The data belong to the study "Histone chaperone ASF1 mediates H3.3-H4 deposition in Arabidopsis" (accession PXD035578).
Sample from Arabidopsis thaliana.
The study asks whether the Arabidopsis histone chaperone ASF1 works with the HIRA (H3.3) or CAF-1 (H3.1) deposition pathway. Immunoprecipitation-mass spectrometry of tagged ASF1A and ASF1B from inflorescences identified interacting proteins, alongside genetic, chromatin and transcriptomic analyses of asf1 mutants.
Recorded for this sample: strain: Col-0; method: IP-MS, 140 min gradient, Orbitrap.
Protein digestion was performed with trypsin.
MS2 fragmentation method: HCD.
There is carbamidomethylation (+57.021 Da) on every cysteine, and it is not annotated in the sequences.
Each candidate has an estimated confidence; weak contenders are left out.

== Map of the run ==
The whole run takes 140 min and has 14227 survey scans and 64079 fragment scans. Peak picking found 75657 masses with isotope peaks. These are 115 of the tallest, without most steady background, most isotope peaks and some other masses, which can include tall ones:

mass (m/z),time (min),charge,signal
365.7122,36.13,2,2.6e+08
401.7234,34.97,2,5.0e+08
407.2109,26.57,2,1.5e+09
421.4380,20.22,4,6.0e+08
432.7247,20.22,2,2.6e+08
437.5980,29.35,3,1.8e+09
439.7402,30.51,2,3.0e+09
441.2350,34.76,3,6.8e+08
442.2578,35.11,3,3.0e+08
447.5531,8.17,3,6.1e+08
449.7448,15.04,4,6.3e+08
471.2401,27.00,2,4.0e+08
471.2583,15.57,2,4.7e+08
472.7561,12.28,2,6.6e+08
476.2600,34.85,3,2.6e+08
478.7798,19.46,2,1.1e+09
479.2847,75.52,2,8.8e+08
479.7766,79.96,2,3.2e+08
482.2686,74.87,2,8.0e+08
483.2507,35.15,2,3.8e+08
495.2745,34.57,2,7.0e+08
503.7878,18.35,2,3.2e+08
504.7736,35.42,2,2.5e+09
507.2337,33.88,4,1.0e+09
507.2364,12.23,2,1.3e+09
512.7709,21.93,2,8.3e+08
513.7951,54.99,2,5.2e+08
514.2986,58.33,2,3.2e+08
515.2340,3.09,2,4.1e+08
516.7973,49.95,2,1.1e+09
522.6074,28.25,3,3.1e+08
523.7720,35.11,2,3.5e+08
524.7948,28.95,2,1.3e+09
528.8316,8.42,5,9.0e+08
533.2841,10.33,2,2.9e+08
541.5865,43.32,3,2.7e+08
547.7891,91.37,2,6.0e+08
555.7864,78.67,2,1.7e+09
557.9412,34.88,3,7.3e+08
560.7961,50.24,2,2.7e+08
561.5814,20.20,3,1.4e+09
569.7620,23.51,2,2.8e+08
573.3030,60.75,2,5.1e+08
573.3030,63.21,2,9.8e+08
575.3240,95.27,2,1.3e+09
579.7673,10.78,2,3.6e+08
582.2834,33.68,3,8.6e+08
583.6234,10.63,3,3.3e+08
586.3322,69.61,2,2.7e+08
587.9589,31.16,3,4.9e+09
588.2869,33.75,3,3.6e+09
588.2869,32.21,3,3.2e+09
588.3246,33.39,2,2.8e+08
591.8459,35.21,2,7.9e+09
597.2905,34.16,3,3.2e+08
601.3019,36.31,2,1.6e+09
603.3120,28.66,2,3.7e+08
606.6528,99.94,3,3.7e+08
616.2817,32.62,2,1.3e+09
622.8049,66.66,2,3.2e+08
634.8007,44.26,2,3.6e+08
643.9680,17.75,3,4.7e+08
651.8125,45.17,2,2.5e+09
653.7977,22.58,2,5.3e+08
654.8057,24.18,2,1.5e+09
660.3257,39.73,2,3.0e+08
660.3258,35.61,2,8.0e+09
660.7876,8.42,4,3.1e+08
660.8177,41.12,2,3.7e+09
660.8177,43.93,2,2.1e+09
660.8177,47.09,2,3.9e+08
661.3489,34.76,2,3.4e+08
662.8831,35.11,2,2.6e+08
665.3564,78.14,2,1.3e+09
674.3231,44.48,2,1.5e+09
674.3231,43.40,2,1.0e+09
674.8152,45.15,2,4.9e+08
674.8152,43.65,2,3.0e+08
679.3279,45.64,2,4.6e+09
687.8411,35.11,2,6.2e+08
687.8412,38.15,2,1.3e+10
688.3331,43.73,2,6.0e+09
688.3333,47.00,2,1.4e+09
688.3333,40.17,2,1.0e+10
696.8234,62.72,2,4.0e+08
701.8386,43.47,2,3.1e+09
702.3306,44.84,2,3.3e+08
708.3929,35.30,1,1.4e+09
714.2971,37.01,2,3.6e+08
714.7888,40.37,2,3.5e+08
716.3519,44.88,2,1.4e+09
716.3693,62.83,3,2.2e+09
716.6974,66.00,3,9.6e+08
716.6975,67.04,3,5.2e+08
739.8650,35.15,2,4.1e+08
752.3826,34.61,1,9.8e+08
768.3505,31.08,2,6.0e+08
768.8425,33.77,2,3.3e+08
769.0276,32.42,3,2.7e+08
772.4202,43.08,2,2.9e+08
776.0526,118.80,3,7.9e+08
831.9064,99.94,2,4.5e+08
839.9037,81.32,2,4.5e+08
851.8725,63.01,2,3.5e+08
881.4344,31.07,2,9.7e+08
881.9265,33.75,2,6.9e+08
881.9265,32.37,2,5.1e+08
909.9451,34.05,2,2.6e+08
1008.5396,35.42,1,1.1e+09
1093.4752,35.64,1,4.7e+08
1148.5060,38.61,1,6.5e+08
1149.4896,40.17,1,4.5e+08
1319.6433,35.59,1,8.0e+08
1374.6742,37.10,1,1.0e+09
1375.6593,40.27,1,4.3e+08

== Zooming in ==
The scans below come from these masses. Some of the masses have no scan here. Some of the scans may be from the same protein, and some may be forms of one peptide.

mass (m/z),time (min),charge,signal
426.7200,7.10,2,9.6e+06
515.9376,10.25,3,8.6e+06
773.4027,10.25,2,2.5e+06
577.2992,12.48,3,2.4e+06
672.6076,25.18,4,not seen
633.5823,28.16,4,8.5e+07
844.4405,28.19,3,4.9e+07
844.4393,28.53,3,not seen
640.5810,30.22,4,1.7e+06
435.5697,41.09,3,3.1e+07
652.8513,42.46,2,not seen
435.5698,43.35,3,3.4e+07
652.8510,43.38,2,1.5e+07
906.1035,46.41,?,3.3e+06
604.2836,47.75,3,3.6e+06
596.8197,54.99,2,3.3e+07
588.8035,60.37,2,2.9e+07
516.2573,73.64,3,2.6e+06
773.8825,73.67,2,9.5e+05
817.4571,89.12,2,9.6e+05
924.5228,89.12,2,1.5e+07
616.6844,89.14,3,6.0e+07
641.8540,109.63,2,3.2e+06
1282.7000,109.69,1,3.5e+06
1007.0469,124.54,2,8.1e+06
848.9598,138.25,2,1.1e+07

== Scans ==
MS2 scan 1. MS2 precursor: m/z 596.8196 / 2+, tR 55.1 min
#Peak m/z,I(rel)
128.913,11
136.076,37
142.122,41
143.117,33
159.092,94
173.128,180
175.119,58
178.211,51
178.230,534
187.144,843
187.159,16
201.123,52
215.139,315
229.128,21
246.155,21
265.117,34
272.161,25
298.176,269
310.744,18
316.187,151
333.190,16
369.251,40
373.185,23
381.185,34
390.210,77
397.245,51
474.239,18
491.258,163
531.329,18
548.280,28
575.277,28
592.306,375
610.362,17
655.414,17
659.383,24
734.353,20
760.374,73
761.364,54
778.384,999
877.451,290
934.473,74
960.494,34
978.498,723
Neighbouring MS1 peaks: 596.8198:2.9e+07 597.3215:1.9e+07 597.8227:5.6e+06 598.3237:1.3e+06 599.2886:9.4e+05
Labelled peaks: 175.119: y(1); 246.155: y(2); 333.190: y(3); 390.210: y(4); 491.258: y(5); 592.306: y(6); 778.384: y(7); 877.451: y(8); 978.498: y(9); 215.139: b(2); 316.187: b(3); 229.128: y(2)-NH3; 373.185: y(4)-NH3; 575.277: y(6)-NH3; 760.374: y(7)-H2O; 761.364: y(7)-NH3; 381.185: y(7)-NH3++; 960.494: y(9)-H2O; 298.176: b(3)-H2O; 397.245: b(4)-H2O; 187.144: a(2); 173.128: internal-TV-CO; 201.123: internal-TV; 159.092: immonium W
Proposed sequence: TITVWTTGSAR
Probability correct: 99%
Other candidates: -

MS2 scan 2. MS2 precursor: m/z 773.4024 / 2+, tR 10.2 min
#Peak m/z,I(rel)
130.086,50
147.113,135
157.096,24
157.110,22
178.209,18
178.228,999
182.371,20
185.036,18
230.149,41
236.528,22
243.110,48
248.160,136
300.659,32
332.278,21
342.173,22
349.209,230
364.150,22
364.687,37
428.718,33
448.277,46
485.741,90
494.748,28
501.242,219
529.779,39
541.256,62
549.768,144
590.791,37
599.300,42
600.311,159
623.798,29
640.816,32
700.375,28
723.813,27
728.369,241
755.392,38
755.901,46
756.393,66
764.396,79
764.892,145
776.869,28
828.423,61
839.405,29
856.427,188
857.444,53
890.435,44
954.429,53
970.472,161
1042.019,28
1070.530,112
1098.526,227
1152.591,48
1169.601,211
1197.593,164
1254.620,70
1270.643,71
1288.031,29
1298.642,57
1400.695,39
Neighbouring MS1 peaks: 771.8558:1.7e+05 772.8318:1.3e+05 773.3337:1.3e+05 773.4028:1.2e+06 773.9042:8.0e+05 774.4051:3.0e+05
Labelled peaks: 147.113: y(1); 248.160: y(2); 349.209: y(3); 448.277: y(4); 501.242: b(5); 600.311: b(6); 728.369: b(7); 364.687: b(7)++; 856.427: b(8); 428.718: b(8)++; 970.472: b(9); 485.741: b(9)++; 1098.526: b(10); 549.768: b(10)++; 1197.593: b(11); 599.300: b(11)++; 1298.642: b(12); 130.086: y(1)-NH3; 230.149: y(2)-H2O; 839.405: b(8)-NH3; 541.256: b(10)-NH3++; 590.791: b(11)-NH3++; 640.816: b(12)-H2O++; 700.375: a(7); 1070.530: a(10); 1169.601: a(11); 1270.643: a(12); 764.396: prec-H2O++; 764.892: prec-NH3++; 243.110: internal-QN
Proposed sequence: RAASDVQQNQVTTK
Probability correct: 99%
Other candidates: -

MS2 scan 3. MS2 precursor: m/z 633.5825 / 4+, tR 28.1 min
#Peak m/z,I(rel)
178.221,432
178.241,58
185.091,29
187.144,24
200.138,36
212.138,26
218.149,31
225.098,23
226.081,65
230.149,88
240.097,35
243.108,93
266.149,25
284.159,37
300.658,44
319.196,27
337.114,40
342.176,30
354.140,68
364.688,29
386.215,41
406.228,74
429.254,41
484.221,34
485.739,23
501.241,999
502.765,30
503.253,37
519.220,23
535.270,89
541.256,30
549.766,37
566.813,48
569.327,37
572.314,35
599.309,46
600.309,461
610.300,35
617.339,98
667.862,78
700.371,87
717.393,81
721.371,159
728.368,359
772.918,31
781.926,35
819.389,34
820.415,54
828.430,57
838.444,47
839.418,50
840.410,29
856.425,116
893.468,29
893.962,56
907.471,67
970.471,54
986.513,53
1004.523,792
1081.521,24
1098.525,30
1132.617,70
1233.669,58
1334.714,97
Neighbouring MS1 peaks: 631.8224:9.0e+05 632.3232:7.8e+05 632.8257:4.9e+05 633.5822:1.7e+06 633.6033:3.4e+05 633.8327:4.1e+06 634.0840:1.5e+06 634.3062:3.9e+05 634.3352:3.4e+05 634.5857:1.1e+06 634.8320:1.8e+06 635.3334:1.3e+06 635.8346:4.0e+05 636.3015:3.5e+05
Compared with scan 2, this peptide measures about 985.51 Da heavier. Recurring here: that scan's b(6), b(7), b(7)++, b(8), b(9), b(9)++, b(10) and b(10)++. Shifted by that mass: scan 2's y(1) to 1132.617 (y(11) here), y(2) to 1233.669 (y(12) here), y(3) to 1334.714 (y(13) here).
Labelled peaks: 218.149: y(2); 319.196: y(3); 406.228: y(4); 535.270: y(5); 721.371: y(7); 907.471: y(9); 1004.523: y(10); 502.765: y(10)++; 1132.617: y(11); 566.813: y(11)++; 1233.669: y(12); 617.339: y(12)++; 1334.714: y(13); 667.862: y(13)++; 717.393: y(14)++; 838.444: y(16)++; 386.215: b(4); 501.241: b(5); 600.309: b(6); 300.658: b(6)++; 728.368: b(7); 364.688: b(7)++; 856.425: b(8); 970.471: b(9); 485.739: b(9)++; 1098.525: b(10); 549.766: b(10)++; 200.138: y(2)-H2O; 986.513: y(10)-H2O; 893.468: y(17)-H2O++; 893.962: y(17)-NH3++; 541.256: b(10)-NH3++; 572.314: a(6); 700.371: a(7); 828.430: a(8); 185.091: internal-PS; 212.138: internal-TK-H2O; 230.149: internal-TK; 243.108: internal-QN; 266.149: internal-PSV-H2O; 284.159: internal-PSV; 342.176: internal-NQV
Proposed sequence: RAASDVQQNQVTTKPSVSVESTAK
Probability correct: 99%
Other candidates: -

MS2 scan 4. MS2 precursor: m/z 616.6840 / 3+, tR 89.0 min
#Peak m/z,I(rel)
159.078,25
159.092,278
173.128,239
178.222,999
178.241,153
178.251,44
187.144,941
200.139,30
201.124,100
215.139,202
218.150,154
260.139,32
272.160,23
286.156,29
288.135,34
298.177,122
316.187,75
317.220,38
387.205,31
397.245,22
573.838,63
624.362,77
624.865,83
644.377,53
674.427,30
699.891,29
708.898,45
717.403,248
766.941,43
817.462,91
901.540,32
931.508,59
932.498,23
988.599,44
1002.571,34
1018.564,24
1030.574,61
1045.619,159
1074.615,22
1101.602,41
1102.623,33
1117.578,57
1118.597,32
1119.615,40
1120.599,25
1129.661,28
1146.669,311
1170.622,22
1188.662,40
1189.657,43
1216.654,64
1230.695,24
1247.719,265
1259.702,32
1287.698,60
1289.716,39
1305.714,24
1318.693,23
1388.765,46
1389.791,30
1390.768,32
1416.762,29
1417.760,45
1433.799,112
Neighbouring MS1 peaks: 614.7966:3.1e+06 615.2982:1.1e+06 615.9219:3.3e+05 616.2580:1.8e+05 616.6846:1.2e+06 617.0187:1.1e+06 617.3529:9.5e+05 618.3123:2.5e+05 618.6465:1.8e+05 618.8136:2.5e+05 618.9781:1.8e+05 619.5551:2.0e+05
Against scan 1, this peptide measures about 655.41 Da heavier. Shared peaks include that scan's b(2) and b(3). Moved by the same mass: that scan's y(3) to 988.599 (y(9) here), y(4) to 1045.619 (y(10) here), y(5) to 1146.669 (y(11) here), y(6) to 1247.719 (y(12) here), y(7) to 1433.799 (y(13) here).
Labelled peaks: 218.150: y(2); 317.220: y(3); 674.427: y(6); 988.599: y(9); 1045.619: y(10); 1146.669: y(11); 573.838: y(11)++; 1247.719: y(12); 624.362: y(12)++; 1433.799: y(13); 717.403: y(13)++; 766.941: y(14)++; 817.462: y(15)++; 215.139: b(2); 316.187: b(3); 200.139: y(2)-H2O; 201.124: y(2)-NH3; 1230.695: y(12)-NH3; 1416.762: y(13)-NH3; 298.177: b(3)-H2O; 397.245: b(4)-H2O; 187.144: a(2); 159.078: internal-TG; 260.139: internal-WT-CO; 286.156: internal-VW; 288.135: internal-WT; 387.205: internal-TVW; 159.092: immonium W; 624.865: y(12)++ M+1; 1417.760: y(13)-NH3 M+1
Proposed sequence: TITVWTTGSARPLFVAK
Probability correct: 99%
Other candidates: -

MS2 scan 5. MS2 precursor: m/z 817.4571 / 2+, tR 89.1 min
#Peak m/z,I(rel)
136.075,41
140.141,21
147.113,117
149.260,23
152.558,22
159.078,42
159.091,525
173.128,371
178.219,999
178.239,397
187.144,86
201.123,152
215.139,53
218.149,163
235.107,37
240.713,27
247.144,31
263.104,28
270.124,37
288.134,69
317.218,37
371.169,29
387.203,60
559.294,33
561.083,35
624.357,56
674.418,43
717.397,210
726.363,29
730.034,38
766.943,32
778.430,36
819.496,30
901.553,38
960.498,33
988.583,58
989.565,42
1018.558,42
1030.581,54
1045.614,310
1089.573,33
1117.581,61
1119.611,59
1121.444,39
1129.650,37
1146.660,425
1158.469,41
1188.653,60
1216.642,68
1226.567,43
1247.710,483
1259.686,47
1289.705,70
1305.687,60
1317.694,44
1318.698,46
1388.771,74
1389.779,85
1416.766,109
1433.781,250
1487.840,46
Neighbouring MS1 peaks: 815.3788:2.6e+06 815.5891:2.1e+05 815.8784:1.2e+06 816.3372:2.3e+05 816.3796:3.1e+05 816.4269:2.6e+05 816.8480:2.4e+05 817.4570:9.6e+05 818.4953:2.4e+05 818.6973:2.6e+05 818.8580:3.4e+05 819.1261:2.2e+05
Against scan 4, the neutral mass is about 214.13 Da lighter. The two peak together, so the shorter may have broken off the longer in the ion source. Shared peaks include scan 4's y(6), y(9), y(10), y(11), y(12), y(12)++, y(13) and y(13)++.
Labelled peaks: 147.113: y(1); 218.149: y(2); 317.218: y(3); 674.418: y(6); 901.553: y(8); 988.583: y(9); 1045.614: y(10); 1146.660: y(11); 1247.710: y(12); 624.357: y(12)++; 1433.781: y(13); 717.397: y(13)++; 201.123: b(2); 387.203: b(3); 960.498: b(9); 1317.694: b(12); 1416.766: b(13); 173.128: a(2); 1289.705: a(12); 1388.771: a(13); 159.078: internal-TG; 247.144: internal-FV; 270.124: internal-WT-H2O; 288.134: internal-WT; 159.091: immonium W; 1318.698: b(12) M+1; 1389.779: a(13) M+1
Proposed sequence: TVWTTGSARPLFVAK
Probability correct: 99%
Other candidates: -

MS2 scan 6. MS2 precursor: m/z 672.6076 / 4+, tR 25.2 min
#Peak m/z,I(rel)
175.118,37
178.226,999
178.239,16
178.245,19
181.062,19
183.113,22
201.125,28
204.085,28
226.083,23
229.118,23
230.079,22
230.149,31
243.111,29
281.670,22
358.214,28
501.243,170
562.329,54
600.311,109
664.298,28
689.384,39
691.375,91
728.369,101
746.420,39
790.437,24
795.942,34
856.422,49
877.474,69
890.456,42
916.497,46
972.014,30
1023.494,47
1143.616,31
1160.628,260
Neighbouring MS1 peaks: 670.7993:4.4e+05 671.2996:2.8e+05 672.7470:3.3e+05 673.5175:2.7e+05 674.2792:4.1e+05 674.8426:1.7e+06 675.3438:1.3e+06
Relative to scan 3, the neutral mass is about 156.10 Da heavier. Recurring here: that scan's b(5), b(6), b(7) and b(8). Moved by the same mass, divided by the ion's charge: that scan's y(4) to 562.329 (y(5) here), y(5) to 691.375 (y(6) here), y(7) to 877.474 (y(8) here), y(10) to 1160.628 (y(11) here), y(16)++ to 916.497 (y(17)++ here).
Labelled peaks: 175.118: y(1); 562.329: y(5); 281.670: y(5)++; 691.375: y(6); 790.437: y(7); 877.474: y(8); 1160.628: y(11); 916.497: y(17)++; 501.243: b(5); 600.311: b(6); 728.369: b(7); 856.422: b(8); 1143.616: y(11)-NH3; 972.014: y(18)-NH3++; 183.113: internal-VT-H2O; 201.125: internal-VT; 229.118: internal-VE; 230.149: internal-TK; 243.111: internal-QN
Proposed sequence: RAASDVQQNQVTTKPSVSVESTAKR
Probability correct: 90%
Other candidates: -

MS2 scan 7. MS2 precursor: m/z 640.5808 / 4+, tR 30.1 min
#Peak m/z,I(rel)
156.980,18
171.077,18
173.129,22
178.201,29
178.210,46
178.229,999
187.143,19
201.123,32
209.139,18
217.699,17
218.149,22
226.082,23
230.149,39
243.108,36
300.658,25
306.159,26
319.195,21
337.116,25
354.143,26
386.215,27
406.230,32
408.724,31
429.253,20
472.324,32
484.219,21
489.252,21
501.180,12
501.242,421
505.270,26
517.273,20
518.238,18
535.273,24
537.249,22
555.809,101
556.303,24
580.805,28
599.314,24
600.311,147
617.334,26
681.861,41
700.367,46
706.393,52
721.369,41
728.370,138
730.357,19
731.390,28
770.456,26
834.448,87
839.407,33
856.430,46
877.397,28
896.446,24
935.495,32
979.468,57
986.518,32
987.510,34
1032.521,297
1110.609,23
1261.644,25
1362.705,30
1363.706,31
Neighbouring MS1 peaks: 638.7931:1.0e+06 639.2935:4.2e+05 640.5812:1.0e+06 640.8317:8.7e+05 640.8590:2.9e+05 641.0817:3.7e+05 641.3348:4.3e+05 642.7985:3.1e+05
Against scan 3, this peptide measures about 27.99 Da heavier. Shared peaks include that scan's b(6)++, b(7), b(8), y(2), y(3), y(4), y(5) and y(7). Moved by the same mass, divided by the ion's charge: scan 3's y(10) to 1032.521, y(11)++ to 580.805, y(12) to 1261.644, y(13) to 1362.705, y(13)++ to 681.861.
Labelled peaks: 218.149: y(2); 319.195: y(3); 406.230: y(4); 535.273: y(5); 721.369: y(7); 1032.521: y(10); 580.805: y(11)++; 1261.644: y(12); 1362.705: y(13); 681.861: y(13)++; 731.390: y(14)++; 386.215: b(4); 501.242: b(5); 600.311: b(6); 300.658: b(6)++; 728.370: b(7); 856.430: b(8); 201.123: y(2)-NH3; 518.238: y(5)-NH3; 484.219: b(5)-NH3; 839.407: b(8)-NH3; 230.149: internal-TK; 243.108: internal-QN; 1363.706: y(13) M+1
Proposed sequence: RAASDVQQNQVTTKPS(fo)VSVESTAK
Probability correct: 80%
Other candidates: -

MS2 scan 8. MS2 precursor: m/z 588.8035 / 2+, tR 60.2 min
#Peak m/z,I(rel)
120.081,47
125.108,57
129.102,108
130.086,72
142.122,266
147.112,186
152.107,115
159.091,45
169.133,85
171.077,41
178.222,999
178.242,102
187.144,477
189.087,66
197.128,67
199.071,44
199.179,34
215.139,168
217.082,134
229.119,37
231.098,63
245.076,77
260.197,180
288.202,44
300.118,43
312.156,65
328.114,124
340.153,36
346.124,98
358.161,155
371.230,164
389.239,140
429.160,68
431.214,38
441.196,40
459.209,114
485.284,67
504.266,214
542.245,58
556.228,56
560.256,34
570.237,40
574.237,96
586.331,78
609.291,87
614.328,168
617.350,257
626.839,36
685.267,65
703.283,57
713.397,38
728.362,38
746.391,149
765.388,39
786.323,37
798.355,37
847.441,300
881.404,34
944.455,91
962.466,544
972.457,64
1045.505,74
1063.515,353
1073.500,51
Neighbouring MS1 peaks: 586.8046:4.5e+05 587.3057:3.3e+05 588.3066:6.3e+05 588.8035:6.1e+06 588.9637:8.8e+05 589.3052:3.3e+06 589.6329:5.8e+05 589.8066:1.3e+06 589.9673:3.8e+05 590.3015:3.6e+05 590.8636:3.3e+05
Labelled peaks: 147.112: y(1); 260.197: y(2); 389.239: y(3); 504.266: y(4); 617.350: y(5); 746.391: y(6); 847.441: y(7); 962.466: y(8); 1063.515: y(9); 215.139: b(2); 431.214: b(4); 560.256: b(5); 129.102: y(1)-H2O; 130.086: y(1)-NH3; 371.230: y(3)-H2O; 944.455: y(8)-H2O; 1045.505: y(9)-H2O; 197.128: b(2)-H2O; 312.156: b(3)-H2O; 542.245: b(5)-H2O; 187.144: a(2); 189.087: internal-TD-CO; 199.071: internal-TD-H2O; 217.082: internal-TD; 229.119: internal-LD; 231.098: internal-TE; 245.076: internal-DE; 328.114: internal-DTE-H2O; 346.124: internal-DTE; 358.161: internal-ELD; 459.209: internal-DTEL
Proposed sequence: LTDTELDELK
Probability correct: 99%
Other candidates: -
Probably co-isolated: RISQEVSGDALGEEFK [z=3] - 485.284: b(4); 609.291: y(5); 614.328: b(5); 713.397: b(6)

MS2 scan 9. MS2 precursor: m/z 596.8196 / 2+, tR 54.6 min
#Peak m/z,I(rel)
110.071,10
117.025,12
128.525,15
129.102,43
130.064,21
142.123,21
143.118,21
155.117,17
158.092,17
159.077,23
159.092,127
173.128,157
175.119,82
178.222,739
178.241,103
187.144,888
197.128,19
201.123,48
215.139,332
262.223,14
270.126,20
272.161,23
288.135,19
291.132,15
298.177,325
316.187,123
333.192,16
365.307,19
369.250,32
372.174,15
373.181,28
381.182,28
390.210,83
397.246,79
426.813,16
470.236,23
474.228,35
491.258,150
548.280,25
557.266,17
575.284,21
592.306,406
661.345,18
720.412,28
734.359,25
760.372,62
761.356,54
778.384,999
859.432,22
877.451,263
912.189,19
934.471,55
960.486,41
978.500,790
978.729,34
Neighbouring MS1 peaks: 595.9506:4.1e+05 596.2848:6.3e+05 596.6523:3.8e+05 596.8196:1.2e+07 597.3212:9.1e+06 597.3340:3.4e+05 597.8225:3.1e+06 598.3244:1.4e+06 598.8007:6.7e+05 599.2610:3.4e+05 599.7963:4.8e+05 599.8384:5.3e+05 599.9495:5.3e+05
Same precursor as scan 1 and at about the same time. The peaks in common include that scan's b(3), y(1), y(4), y(5), y(6), y(7), y(8) and y(9).
Labelled peaks: 175.119: y(1); 390.210: y(4); 491.258: y(5); 592.306: y(6); 778.384: y(7); 877.451: y(8); 978.500: y(9); 215.139: b(2); 316.187: b(3); 158.092: y(1)-NH3; 373.181: y(4)-NH3; 474.228: y(5)-NH3; 575.284: y(6)-NH3; 760.372: y(7)-H2O; 761.356: y(7)-NH3; 381.182: y(7)-NH3++; 960.486: y(9)-H2O; 197.128: b(2)-H2O; 298.177: b(3)-H2O; 397.246: b(4)-H2O; 187.144: a(2); 159.077: internal-TG; 173.128: internal-TV-CO; 201.123: internal-TV; 270.126: internal-WT-H2O; 288.135: internal-WT; 159.092: immonium W
Proposed sequence: TITVWTTGSAR
Probability correct: 99%
Other candidates: -

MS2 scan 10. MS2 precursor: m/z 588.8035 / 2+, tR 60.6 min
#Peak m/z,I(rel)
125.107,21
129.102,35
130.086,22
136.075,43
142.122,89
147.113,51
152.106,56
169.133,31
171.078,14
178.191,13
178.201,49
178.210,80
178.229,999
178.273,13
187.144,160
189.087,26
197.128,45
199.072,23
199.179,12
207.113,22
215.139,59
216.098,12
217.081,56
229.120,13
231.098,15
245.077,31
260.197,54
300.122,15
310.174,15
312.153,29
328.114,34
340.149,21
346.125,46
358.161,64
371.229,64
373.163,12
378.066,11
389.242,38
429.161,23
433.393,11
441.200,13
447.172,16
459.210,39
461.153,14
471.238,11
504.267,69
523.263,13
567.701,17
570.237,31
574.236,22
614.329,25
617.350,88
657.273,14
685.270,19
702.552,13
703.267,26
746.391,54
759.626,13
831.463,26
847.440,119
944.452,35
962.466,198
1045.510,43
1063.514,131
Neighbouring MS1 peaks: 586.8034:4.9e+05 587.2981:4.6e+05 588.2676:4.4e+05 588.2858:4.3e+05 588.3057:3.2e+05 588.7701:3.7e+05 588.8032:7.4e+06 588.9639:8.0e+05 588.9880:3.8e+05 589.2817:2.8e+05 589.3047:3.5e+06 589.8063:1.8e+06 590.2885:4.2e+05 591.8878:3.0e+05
The same precursor as scan 8 and at about the same time. Recurring here: scan 8's y(2), y(3), y(4), y(5), y(6), y(7), y(8) and y(9).
Labelled peaks: 147.113: y(1); 260.197: y(2); 389.242: y(3); 504.267: y(4); 617.350: y(5); 746.391: y(6); 847.440: y(7); 962.466: y(8); 1063.514: y(9); 215.139: b(2); 129.102: y(1)-H2O; 130.086: y(1)-NH3; 371.229: y(3)-H2O; 944.452: y(8)-H2O; 1045.510: y(9)-H2O; 197.128: b(2)-H2O; 312.153: b(3)-H2O; 187.144: a(2); 328.114: internal-DTE-H2O; 340.149: internal-ELD-H2O; 346.125: internal-DTE; 358.161: internal-ELD; 447.172: internal-TDTE; 459.210: internal-DTEL
Proposed sequence: LTDTELDELK
Probability correct: 99%
Other candidates: -

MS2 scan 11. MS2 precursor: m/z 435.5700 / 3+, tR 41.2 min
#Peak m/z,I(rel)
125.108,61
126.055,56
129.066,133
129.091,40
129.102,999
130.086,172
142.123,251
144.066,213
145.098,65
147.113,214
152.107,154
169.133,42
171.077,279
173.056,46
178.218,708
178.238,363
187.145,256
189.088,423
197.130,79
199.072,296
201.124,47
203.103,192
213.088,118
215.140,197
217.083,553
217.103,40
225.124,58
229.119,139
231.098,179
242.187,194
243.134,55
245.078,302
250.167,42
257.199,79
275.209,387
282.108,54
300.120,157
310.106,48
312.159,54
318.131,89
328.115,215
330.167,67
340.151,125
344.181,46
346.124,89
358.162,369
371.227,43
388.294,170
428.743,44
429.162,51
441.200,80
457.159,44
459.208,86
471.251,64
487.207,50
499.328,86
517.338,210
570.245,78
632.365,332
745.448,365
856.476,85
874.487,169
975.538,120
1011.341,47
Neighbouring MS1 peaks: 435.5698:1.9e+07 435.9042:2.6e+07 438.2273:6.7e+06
Relative to scan 8, this peptide measures about 128.10 Da heavier. Recurring here: scan 8's b(2) and y(1). Moved by the same mass: scan 8's y(2) to 388.294 (y(3) here), y(3) to 517.338 (y(4) here), y(4) to 632.365 (y(5) here), y(5) to 745.448 (y(6) here), y(6) to 874.487 (y(7) here).
Labelled peaks: 147.113: y(1); 275.209: y(2); 388.294: y(3); 517.338: y(4); 632.365: y(5); 745.448: y(6); 874.487: y(7); 975.538: y(8); 215.140: b(2); 330.167: b(3); 129.102: y(1)-H2O; 130.086: y(1)-NH3; 257.199: y(2)-H2O; 499.328: y(4)-H2O; 250.167: y(4)-H2O++; 856.476: y(7)-H2O; 428.743: y(7)-H2O++; 197.130: b(2)-H2O; 312.159: b(3)-H2O; 187.145: a(2); 300.120: internal-TDT-H2O; 318.131: internal-TDT; 328.115: internal-DTE-H2O; 340.151: internal-ELD-H2O; 344.181: internal-TEL; 346.124: internal-DTE; 358.162: internal-ELD; 459.208: internal-DTEL; 487.207: internal-ELDE
Proposed sequence: LTDTELDELKK
Probability correct: 99%
Other candidates: -

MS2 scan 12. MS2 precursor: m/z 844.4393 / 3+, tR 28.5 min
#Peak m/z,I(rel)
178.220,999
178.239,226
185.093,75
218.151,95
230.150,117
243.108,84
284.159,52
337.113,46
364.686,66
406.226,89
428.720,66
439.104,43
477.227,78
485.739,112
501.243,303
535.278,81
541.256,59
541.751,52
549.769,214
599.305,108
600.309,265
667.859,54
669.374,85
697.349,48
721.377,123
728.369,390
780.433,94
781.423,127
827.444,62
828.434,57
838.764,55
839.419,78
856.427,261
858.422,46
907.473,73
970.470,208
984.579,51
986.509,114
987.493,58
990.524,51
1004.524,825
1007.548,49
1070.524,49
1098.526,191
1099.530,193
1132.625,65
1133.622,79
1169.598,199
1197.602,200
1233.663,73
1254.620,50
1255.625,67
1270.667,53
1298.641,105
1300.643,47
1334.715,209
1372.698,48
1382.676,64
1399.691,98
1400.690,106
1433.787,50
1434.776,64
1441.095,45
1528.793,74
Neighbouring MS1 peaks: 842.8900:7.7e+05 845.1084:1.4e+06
The same neutral mass as scan 3, at another charge and at about the same time. Shared peaks include scan 3's y(5), y(7), y(9), y(10), y(11), y(12), y(13) and y(13)++.
Labelled peaks: 218.151: y(2); 406.226: y(4); 535.278: y(5); 721.377: y(7); 907.473: y(9); 1004.524: y(10); 1132.625: y(11); 1233.663: y(12); 1334.715: y(13); 667.859: y(13)++; 1433.787: y(14); 781.423: y(15)++; 501.243: b(5); 600.309: b(6); 728.369: b(7); 364.686: b(7)++; 856.427: b(8); 428.720: b(8)++; 970.470: b(9); 485.739: b(9)++; 1098.526: b(10); 549.769: b(10)++; 1197.602: b(11); 599.305: b(11)++; 1298.641: b(12); 1399.691: b(13); 986.509: y(10)-H2O; 987.493: y(10)-NH3; 477.227: b(9)-NH3++; 541.256: b(10)-NH3++; 1382.676: b(13)-NH3; 990.524: b(19)-NH3++; 828.434: a(8); 1169.598: a(11); 838.764: prec-NH3+++; 185.093: internal-PS; 230.150: internal-TK; 243.108: internal-QN; 284.159: internal-PSV; 1099.530: b(10) M+1; 1133.622: y(11) M+1; 1400.690: b(13) M+1
Proposed sequence: RAASDVQQNQVTTKPSVSVESTAK
Probability correct: 99%
Other candidates: -

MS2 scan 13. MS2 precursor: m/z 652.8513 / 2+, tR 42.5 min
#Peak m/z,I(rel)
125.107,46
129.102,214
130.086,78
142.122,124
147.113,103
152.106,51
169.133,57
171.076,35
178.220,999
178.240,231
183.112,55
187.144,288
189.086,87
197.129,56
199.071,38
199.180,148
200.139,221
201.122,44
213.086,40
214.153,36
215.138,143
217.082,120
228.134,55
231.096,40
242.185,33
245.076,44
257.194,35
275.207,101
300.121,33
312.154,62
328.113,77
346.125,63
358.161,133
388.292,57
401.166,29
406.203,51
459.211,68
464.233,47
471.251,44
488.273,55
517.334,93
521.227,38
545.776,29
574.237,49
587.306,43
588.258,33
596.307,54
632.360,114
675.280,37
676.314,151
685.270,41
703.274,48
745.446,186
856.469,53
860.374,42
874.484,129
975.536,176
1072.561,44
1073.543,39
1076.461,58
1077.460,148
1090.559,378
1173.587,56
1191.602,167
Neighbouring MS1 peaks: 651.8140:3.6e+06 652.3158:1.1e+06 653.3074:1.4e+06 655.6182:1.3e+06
The same neutral mass as scan 11, at another charge. The peaks in common include scan 11's y(1), y(2), y(3), y(4), y(5), y(6), y(7) and y(8).
Labelled peaks: 147.113: y(1); 275.207: y(2); 388.292: y(3); 517.334: y(4); 632.360: y(5); 745.446: y(6); 874.484: y(7); 975.536: y(8); 488.273: y(8)++; 1090.559: y(9); 1191.602: y(10); 596.307: y(10)++; 215.138: b(2); 129.102: y(1)-H2O; 130.086: y(1)-NH3; 257.194: y(2)-H2O; 856.469: y(7)-H2O; 1072.561: y(9)-H2O; 1073.543: y(9)-NH3; 1173.587: y(10)-H2O; 587.306: y(10)-H2O++; 197.129: b(2)-H2O; 312.154: b(3)-H2O; 187.144: a(2); 328.113: internal-DTE-H2O; 346.125: internal-DTE; 358.161: internal-ELD; 459.211: internal-DTEL
Proposed sequence: LTDTELDELKK
Probability correct: 99%
Other candidates: -

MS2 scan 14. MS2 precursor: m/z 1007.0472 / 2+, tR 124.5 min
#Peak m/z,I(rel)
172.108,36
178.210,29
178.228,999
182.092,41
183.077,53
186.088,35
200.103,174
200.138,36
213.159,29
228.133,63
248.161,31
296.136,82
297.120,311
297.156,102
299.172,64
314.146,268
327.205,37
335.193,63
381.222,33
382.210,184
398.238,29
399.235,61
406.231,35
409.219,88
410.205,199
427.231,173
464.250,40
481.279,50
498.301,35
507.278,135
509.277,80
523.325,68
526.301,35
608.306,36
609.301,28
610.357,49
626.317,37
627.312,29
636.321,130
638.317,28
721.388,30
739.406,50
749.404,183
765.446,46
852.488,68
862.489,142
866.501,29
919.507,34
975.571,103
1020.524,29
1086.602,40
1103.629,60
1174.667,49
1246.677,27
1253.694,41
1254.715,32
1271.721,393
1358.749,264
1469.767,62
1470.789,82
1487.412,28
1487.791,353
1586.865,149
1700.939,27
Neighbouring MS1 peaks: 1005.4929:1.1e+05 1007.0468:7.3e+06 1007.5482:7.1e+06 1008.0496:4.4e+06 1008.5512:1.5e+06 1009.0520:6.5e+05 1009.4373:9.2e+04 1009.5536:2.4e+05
Labelled peaks: 248.161: y(2); 335.193: y(3); 406.231: y(4); 507.278: y(5); 636.321: y(6); 749.404: y(7); 862.489: y(8); 975.571: y(9); 1103.629: y(10); 1174.667: y(11); 1271.721: y(12); 1358.749: y(13); 1487.791: y(14); 1586.865: y(15); 200.103: b(2); 314.146: b(3); 427.231: b(4); 526.301: b(5); 1086.602: y(10)-NH3; 182.092: b(2)-H2O; 183.077: b(2)-NH3; 296.136: b(3)-H2O; 297.120: b(3)-NH3; 409.219: b(4)-H2O; 410.205: b(4)-NH3; 509.277: b(5)-NH3; 638.317: b(6)-NH3; 1246.677: b(12)-H2O; 172.108: a(2); 399.235: a(4); 498.301: a(5); 186.088: internal-AN; 200.138: internal-NL-CO; 213.159: internal-LV; 228.133: internal-NL; 297.156: internal-PAQ; 299.172: internal-ANL; 327.205: internal-NLV; 398.238: internal-ANLV; 523.325: internal-PAQLL
Proposed sequence: QANLVESPAQLLLETASTK
Probability correct: 99%
Other candidates: -

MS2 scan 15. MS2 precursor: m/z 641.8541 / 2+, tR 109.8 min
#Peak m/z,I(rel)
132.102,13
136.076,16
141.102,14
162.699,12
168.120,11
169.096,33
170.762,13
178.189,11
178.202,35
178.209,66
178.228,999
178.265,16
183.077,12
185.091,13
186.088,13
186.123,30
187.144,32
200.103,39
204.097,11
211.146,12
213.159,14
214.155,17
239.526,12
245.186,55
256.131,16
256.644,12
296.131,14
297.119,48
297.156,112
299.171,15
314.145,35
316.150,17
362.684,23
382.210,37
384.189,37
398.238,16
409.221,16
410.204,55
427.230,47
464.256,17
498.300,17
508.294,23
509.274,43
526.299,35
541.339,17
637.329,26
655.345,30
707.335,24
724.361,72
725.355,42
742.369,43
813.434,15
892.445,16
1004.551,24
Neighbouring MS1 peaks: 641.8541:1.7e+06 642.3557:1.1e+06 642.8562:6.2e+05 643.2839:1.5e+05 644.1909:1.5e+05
Compared with scan 14, the neutral mass is about 730.39 Da lighter. The peaks in common include that scan's b(2), b(3), b(4) and b(5). Moved by the same mass: that scan's y(8) to 132.102 (y(1) here), y(9) to 245.186 (y(2) here), y(12) to 541.339 (y(5) here).
Labelled peaks: 132.102: y(1); 245.186: y(2); 541.339: y(5); 200.103: b(2); 314.145: b(3); 427.230: b(4); 526.299: b(5); 655.345: b(6); 742.369: b(7); 183.077: b(2)-NH3; 296.131: b(3)-H2O; 297.119: b(3)-NH3; 409.221: b(4)-H2O; 410.204: b(4)-NH3; 508.294: b(5)-H2O; 509.274: b(5)-NH3; 637.329: b(6)-H2O; 724.361: b(7)-H2O; 725.355: b(7)-NH3; 892.445: b(9)-H2O; 498.300: a(5); 256.131: internal-SPA; 297.156: internal-PAQ; 299.171: internal-ANL; 316.150: internal-VES; 384.189: internal-SPAQ; 398.238: internal-ANLV
Proposed sequence: QANLVESPAQLL
Probability correct: 99%
Other candidates: -

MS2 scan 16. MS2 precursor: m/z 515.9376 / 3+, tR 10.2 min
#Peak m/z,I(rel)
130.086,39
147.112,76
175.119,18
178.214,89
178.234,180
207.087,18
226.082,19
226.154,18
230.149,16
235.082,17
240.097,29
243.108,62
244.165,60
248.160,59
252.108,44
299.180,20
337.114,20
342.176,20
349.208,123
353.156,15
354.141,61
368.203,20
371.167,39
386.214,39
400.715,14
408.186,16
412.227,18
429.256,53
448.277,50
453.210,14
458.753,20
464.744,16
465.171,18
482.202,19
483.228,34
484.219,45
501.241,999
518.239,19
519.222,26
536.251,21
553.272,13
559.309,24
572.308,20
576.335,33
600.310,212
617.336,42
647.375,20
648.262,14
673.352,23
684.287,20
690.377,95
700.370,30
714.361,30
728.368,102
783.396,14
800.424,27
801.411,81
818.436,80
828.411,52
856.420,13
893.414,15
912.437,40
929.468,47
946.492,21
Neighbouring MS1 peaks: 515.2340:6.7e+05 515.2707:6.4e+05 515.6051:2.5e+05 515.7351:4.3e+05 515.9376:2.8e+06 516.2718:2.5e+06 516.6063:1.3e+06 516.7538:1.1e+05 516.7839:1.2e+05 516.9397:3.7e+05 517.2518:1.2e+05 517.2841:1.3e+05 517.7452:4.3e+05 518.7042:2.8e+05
Same neutral mass as scan 2, in a different charge state and at about the same time. The peaks in common include that scan's b(5), b(6), b(7), b(8), y(1), y(2), y(3) and y(4).
Labelled peaks: 147.112: y(1); 248.160: y(2); 349.208: y(3); 448.277: y(4); 576.335: y(5); 690.377: y(6); 818.436: y(7); 946.492: y(8); 299.180: b(3); 386.214: b(4); 501.241: b(5); 600.310: b(6); 728.368: b(7); 856.420: b(8); 130.086: y(1)-NH3; 230.149: y(2)-H2O; 559.309: y(5)-NH3; 673.352: y(6)-NH3; 800.424: y(7)-H2O; 801.411: y(7)-NH3; 400.715: y(7)-H2O++; 929.468: y(8)-NH3; 464.744: y(8)-H2O++; 368.203: b(4)-H2O; 483.228: b(5)-H2O; 484.219: b(5)-NH3; 700.370: a(7); 243.108: internal-QN; 342.176: internal-NQV; 371.167: internal-QQN
Proposed sequence: RAASDVQQNQVTTK
Probability correct: 99%
Other candidates: -

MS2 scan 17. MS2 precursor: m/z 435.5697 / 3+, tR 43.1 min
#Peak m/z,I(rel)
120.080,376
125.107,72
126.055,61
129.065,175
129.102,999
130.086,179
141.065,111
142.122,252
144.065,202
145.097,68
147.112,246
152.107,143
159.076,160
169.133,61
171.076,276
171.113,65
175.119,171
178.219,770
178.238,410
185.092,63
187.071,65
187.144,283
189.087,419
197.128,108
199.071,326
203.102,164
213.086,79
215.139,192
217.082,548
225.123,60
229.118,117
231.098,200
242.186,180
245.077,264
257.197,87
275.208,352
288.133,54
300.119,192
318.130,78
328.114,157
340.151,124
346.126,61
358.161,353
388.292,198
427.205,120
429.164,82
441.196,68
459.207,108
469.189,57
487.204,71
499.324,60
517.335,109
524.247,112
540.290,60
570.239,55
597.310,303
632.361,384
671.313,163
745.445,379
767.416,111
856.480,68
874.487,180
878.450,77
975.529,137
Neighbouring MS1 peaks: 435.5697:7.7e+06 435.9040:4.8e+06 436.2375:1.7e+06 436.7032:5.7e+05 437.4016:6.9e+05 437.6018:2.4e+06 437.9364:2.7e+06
Same neutral mass as scan 13, in a different charge state. Recurring here: that scan's y(1), y(2), y(3), y(4), y(5), y(6), y(7) and y(8).
Labelled peaks: 147.112: y(1); 275.208: y(2); 388.292: y(3); 517.335: y(4); 632.361: y(5); 745.445: y(6); 874.487: y(7); 975.529: y(8); 215.139: b(2); 129.102: y(1)-H2O; 130.086: y(1)-NH3; 257.197: y(2)-H2O; 499.324: y(4)-H2O; 856.480: y(7)-H2O; 197.128: b(2)-H2O; 187.144: a(2); 300.119: internal-TDT-H2O; 318.130: internal-TDT; 328.114: internal-DTE-H2O; 340.151: internal-ELD-H2O; 346.126: internal-DTE; 358.161: internal-ELD; 459.207: internal-DTEL; 487.204: internal-ELDE
Proposed sequence: LTDTELDELKK
Probability correct: 99%
Other candidates: -

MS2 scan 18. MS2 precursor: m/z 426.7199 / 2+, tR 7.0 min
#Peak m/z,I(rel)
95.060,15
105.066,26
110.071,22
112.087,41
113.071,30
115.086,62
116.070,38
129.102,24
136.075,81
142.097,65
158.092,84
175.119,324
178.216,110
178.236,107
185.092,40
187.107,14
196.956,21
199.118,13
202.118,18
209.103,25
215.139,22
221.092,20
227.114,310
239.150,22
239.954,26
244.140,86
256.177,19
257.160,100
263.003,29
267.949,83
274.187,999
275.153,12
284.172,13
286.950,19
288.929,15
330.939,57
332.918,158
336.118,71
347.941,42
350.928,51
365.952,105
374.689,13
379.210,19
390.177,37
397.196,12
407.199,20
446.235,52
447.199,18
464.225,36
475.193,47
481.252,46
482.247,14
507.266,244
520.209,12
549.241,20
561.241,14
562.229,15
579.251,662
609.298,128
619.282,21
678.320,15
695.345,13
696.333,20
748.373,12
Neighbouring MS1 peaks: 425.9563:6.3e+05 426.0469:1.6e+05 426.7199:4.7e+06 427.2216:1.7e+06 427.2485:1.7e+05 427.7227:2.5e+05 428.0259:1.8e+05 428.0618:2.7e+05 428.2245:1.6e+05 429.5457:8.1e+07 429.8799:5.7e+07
Labelled peaks: 175.119: y(1); 274.187: y(2); 446.235: y(4); 609.298: y(5); 244.140: b(2); 407.199: b(3); 464.225: b(4); 579.251: b(5); 678.320: b(6); 158.092: y(1)-NH3; 256.177: y(2)-H2O; 257.160: y(2)-NH3; 748.373: y(6)-NH3; 374.689: y(6)-NH3++; 227.114: b(2)-NH3; 390.177: b(3)-NH3; 447.199: b(4)-NH3; 561.241: b(5)-H2O; 562.229: b(5)-NH3; 379.210: a(3); 221.092: internal-YG; 336.118: internal-YGD; 112.087: immonium R-NH3; 136.075: immonium Y
Proposed sequence: SRYGDVR
Probability correct: 99%
Other candidates: -

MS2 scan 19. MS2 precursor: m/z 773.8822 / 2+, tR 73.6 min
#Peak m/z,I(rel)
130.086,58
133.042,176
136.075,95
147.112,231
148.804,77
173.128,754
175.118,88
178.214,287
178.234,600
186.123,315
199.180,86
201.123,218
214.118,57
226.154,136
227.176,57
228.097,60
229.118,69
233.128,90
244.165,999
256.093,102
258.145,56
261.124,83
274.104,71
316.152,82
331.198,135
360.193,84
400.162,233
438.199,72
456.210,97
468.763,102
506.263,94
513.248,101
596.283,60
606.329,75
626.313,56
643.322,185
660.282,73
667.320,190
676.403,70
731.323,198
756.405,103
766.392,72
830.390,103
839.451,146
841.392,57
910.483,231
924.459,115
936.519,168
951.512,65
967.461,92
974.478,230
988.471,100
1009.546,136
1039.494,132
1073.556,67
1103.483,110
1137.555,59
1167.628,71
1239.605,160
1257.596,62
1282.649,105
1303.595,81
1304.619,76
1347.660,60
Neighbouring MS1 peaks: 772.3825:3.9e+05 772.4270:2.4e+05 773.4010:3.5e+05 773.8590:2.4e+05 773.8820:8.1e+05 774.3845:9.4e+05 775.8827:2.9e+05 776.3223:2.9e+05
Labelled peaks: 147.112: y(1); 244.165: y(2); 506.263: y(4); 643.322: y(5); 756.405: y(6); 974.478: y(8); 1073.556: y(9); 201.123: b(2); 316.152: b(3); 1303.595: b(12); 130.086: y(1)-NH3; 226.154: y(2)-H2O; 910.483: y(8)-CH4SO; 1009.546: y(9)-CH4SO; 1282.649: y(12)-CH4SO; 456.210: b(5)-H2O; 626.313: b(7)-H2O; 1239.605: b(12)-CH4SO; 173.128: a(2); 256.093: internal-DGT-H2O; 258.145: internal-GTV; 274.104: internal-DGT; 400.162: internal-HFD; 513.248: internal-IHFD
Proposed sequence: SLDGTVAM(ox)IHFDPK
Probability correct: 99%
Other candidates: -

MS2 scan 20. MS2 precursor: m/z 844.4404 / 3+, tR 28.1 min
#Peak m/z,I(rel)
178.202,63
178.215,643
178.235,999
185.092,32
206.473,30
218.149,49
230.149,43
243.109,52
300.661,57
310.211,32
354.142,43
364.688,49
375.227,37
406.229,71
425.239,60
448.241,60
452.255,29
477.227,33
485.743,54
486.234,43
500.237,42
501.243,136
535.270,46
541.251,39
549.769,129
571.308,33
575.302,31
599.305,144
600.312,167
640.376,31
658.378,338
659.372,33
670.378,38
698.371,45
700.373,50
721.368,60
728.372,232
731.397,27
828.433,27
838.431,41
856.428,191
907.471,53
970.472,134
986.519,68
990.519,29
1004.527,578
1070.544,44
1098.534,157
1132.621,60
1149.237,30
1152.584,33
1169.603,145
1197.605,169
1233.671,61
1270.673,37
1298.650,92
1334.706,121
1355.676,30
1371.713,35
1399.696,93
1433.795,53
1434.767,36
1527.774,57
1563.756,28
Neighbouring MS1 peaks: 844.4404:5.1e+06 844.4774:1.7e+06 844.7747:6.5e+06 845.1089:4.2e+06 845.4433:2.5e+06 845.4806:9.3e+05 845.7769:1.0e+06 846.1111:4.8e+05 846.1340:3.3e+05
The same neutral mass as scan 3, at another charge and at about the same time. Shared peaks include that scan's y(4), y(5), y(7), y(9), y(10), y(11), y(12) and y(13).
Labelled peaks: 218.149: y(2); 406.229: y(4); 535.270: y(5); 721.368: y(7); 907.471: y(9); 1004.527: y(10); 1132.621: y(11); 1233.671: y(12); 1334.706: y(13); 1433.795: y(14); 1152.584: y(22)++; 501.243: b(5); 600.312: b(6); 300.661: b(6)++; 728.372: b(7); 364.688: b(7)++; 856.428: b(8); 970.472: b(9); 485.743: b(9)++; 1098.534: b(10); 549.769: b(10)++; 1197.605: b(11); 599.305: b(11)++; 1298.650: b(12); 1399.696: b(13); 1527.774: b(14); 986.519: y(10)-H2O; 477.227: b(9)-NH3++; 541.251: b(10)-NH3++; 990.519: b(19)-NH3++; 700.373: a(7); 828.433: a(8); 1169.603: a(11); 185.092: internal-PS; 230.149: internal-TK; 243.109: internal-QN
Proposed sequence: RAASDVQQNQVTTKPSVSVESTAK
Probability correct: 99%
Other candidates: -

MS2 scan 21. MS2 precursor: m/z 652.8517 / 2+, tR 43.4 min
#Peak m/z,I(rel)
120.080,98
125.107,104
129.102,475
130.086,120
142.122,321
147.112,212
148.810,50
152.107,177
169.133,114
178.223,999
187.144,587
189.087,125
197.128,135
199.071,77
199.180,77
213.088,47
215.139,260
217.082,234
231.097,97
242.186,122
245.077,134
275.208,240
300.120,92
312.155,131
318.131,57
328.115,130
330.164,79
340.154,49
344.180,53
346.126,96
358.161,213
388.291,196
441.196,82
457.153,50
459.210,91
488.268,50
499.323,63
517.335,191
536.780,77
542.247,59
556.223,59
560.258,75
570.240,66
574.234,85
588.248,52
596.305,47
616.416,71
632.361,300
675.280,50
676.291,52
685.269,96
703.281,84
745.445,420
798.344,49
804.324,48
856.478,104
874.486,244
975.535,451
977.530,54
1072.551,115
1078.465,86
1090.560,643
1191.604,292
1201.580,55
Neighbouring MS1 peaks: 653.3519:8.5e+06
The same neutral mass as scan 11, in a different charge state, but 2 min later. Recurring here: that scan's y(1), y(2), y(3), y(4), y(5), y(6), y(7) and y(8).
Labelled peaks: 147.112: y(1); 275.208: y(2); 388.291: y(3); 517.335: y(4); 632.361: y(5); 745.445: y(6); 874.486: y(7); 975.535: y(8); 488.268: y(8)++; 1090.560: y(9); 1191.604: y(10); 596.305: y(10)++; 215.139: b(2); 330.164: b(3); 560.258: b(5); 129.102: y(1)-H2O; 130.086: y(1)-NH3; 499.323: y(4)-H2O; 856.478: y(7)-H2O; 1072.551: y(9)-H2O; 536.780: y(9)-H2O++; 197.128: b(2)-H2O; 312.155: b(3)-H2O; 542.247: b(5)-H2O; 187.144: a(2); 189.087: internal-TD-CO; 199.071: internal-TD-H2O; 213.088: internal-TE-H2O; 217.082: internal-TD; 231.097: internal-TE; 242.186: internal-LK; 245.077: internal-DE; 300.120: internal-TDT-H2O; 318.131: internal-TDT; 328.115: internal-DTE-H2O; 344.180: internal-TEL; 346.126: internal-DTE; 358.161: internal-ELD; 459.210: internal-DTEL
Proposed sequence: LTDTELDELKK
Probability correct: 99%
Other candidates: -

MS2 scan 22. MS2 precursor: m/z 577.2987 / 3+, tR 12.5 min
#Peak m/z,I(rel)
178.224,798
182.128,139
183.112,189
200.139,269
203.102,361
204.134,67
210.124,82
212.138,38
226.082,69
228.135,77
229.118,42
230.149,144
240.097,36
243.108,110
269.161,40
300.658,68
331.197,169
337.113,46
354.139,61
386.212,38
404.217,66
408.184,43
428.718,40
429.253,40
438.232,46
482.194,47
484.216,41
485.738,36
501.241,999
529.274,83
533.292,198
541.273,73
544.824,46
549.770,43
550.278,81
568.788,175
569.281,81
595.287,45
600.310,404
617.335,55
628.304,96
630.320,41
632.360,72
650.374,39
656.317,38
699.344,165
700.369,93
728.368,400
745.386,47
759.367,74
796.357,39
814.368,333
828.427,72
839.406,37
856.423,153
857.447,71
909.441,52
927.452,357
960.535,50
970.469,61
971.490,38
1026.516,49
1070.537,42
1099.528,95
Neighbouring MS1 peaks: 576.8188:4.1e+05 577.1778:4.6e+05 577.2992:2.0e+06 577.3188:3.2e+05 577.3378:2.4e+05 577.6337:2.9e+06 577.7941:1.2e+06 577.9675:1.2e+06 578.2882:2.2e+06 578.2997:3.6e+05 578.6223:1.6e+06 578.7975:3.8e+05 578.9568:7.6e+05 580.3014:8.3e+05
Relative to scan 16, the neutral mass is about 184.08 Da heavier. Recurring here: scan 16's b(4), b(5), b(6), b(7) and b(8). Shifted by that mass: scan 16's y(1) to 331.197 (y(3) here), y(3) to 533.292 (y(5) here), y(4) to 632.360 (y(6) here).
Labelled peaks: 203.102: y(2); 331.197: y(3); 533.292: y(5); 632.360: y(6); 386.212: b(4); 501.241: b(5); 600.310: b(6); 300.658: b(6)++; 728.368: b(7); 856.423: b(8); 428.718: b(8)++; 970.469: b(9); 485.738: b(9)++; 549.770: b(10)++; 484.216: b(5)-NH3; 839.406: b(8)-NH3; 700.369: a(7); 828.427: a(8)
Proposed sequence: RAASDVQQNQVTTKPS
Probability correct: 99%
Other candidates: -

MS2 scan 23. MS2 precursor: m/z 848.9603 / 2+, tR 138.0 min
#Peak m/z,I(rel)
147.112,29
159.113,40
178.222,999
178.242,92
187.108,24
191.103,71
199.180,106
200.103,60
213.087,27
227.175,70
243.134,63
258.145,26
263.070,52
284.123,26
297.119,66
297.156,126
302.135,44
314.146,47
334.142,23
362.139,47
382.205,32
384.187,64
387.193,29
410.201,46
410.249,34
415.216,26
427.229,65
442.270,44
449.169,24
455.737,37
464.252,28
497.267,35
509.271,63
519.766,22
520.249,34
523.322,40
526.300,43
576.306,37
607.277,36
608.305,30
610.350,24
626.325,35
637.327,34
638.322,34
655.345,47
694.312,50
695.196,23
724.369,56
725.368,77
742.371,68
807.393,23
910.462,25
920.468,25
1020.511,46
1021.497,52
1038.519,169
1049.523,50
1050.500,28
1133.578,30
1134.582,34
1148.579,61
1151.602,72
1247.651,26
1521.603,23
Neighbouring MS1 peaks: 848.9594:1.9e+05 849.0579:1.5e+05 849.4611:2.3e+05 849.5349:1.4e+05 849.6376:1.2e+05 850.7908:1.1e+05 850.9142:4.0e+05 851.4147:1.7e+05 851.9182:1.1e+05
Against scan 14, the neutral mass is about 316.17 Da lighter. Recurring here: that scan's b(2), b(3), b(4) and b(5). Shifted by that mass: that scan's y(5) to 191.103 (y(2) here).
Labelled peaks: 191.103: y(2); 200.103: b(2); 314.146: b(3); 427.229: b(4); 526.300: b(5); 655.345: b(6); 742.371: b(7); 910.462: b(9); 1038.519: b(10); 1151.602: b(11); 302.135: y(3)-H2O; 415.216: y(4)-H2O; 297.119: b(3)-NH3; 410.201: b(4)-NH3; 509.271: b(5)-NH3; 637.327: b(6)-H2O; 1020.511: b(10)-H2O; 1021.497: b(10)-NH3; 1134.582: b(11)-NH3; 1247.651: b(12)-NH3; 297.156: internal-PAQ; 384.187: internal-SPAQ; 523.322: internal-PAQLL
Proposed sequence: QANLVESPAQLLLETA
Probability correct: 99%
Other candidates: -

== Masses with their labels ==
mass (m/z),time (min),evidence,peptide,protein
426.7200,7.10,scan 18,SRYGDVR,HIRA
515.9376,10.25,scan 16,RAASDVQQNQVTTK,HIRA
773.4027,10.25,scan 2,RAASDVQQNQVTTK,HIRA
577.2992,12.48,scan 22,RAASDVQQNQVTTKPS,HIRA
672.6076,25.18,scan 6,RAASDVQQNQVTTKPSVSVESTAKR,HIRA
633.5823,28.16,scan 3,RAASDVQQNQVTTKPSVSVESTAK,HIRA
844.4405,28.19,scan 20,RAASDVQQNQVTTKPSVSVESTAK,HIRA
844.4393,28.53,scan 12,RAASDVQQNQVTTKPSVSVESTAK,HIRA
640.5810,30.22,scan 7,RAASDVQQNQVTTKPS(fo)VSVESTAK (uncertain),"HIRA, if the peptide is right"
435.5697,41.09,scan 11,LTDTELDELKK,HIRA
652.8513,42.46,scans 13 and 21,LTDTELDELKK,HIRA
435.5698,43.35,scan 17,LTDTELDELKK,HIRA
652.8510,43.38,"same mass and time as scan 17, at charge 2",LTDTELDELKK,HIRA
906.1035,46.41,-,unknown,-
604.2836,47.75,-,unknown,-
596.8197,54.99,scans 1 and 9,TITVWTTGSAR,HIRA
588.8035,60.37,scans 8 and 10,LTDTELDELK,HIRA
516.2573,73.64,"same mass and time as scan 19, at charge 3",SLDGTVAM(ox)IHFDPK,HIRA
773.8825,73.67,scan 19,SLDGTVAM(ox)IHFDPK,HIRA
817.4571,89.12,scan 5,TVWTTGSARPLFVAK,HIRA
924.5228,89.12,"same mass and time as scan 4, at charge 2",TITVWTTGSARPLFVAK,HIRA
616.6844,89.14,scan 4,TITVWTTGSARPLFVAK,HIRA
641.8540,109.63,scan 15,QANLVESPAQLL,HIRA
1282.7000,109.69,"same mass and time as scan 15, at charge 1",QANLVESPAQLL,HIRA
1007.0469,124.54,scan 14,QANLVESPAQLLLETASTK,HIRA
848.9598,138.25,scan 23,QANLVESPAQLLLETA,HIRA

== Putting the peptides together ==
- Scans 1, 2, 3, 4, 5, 6, 8, 9, 10, 11, 12, 13, 14, 15, 16, 17, 18, 19, 20, 21, 22 and 23: 14 peptides of Protein HIRA (HIRA, Q9LXN4). These scans cover residues 315-331, 354-367, 373-390, 393-411 and 417-441 of its 1024 residues. Scan 7 may belong here too.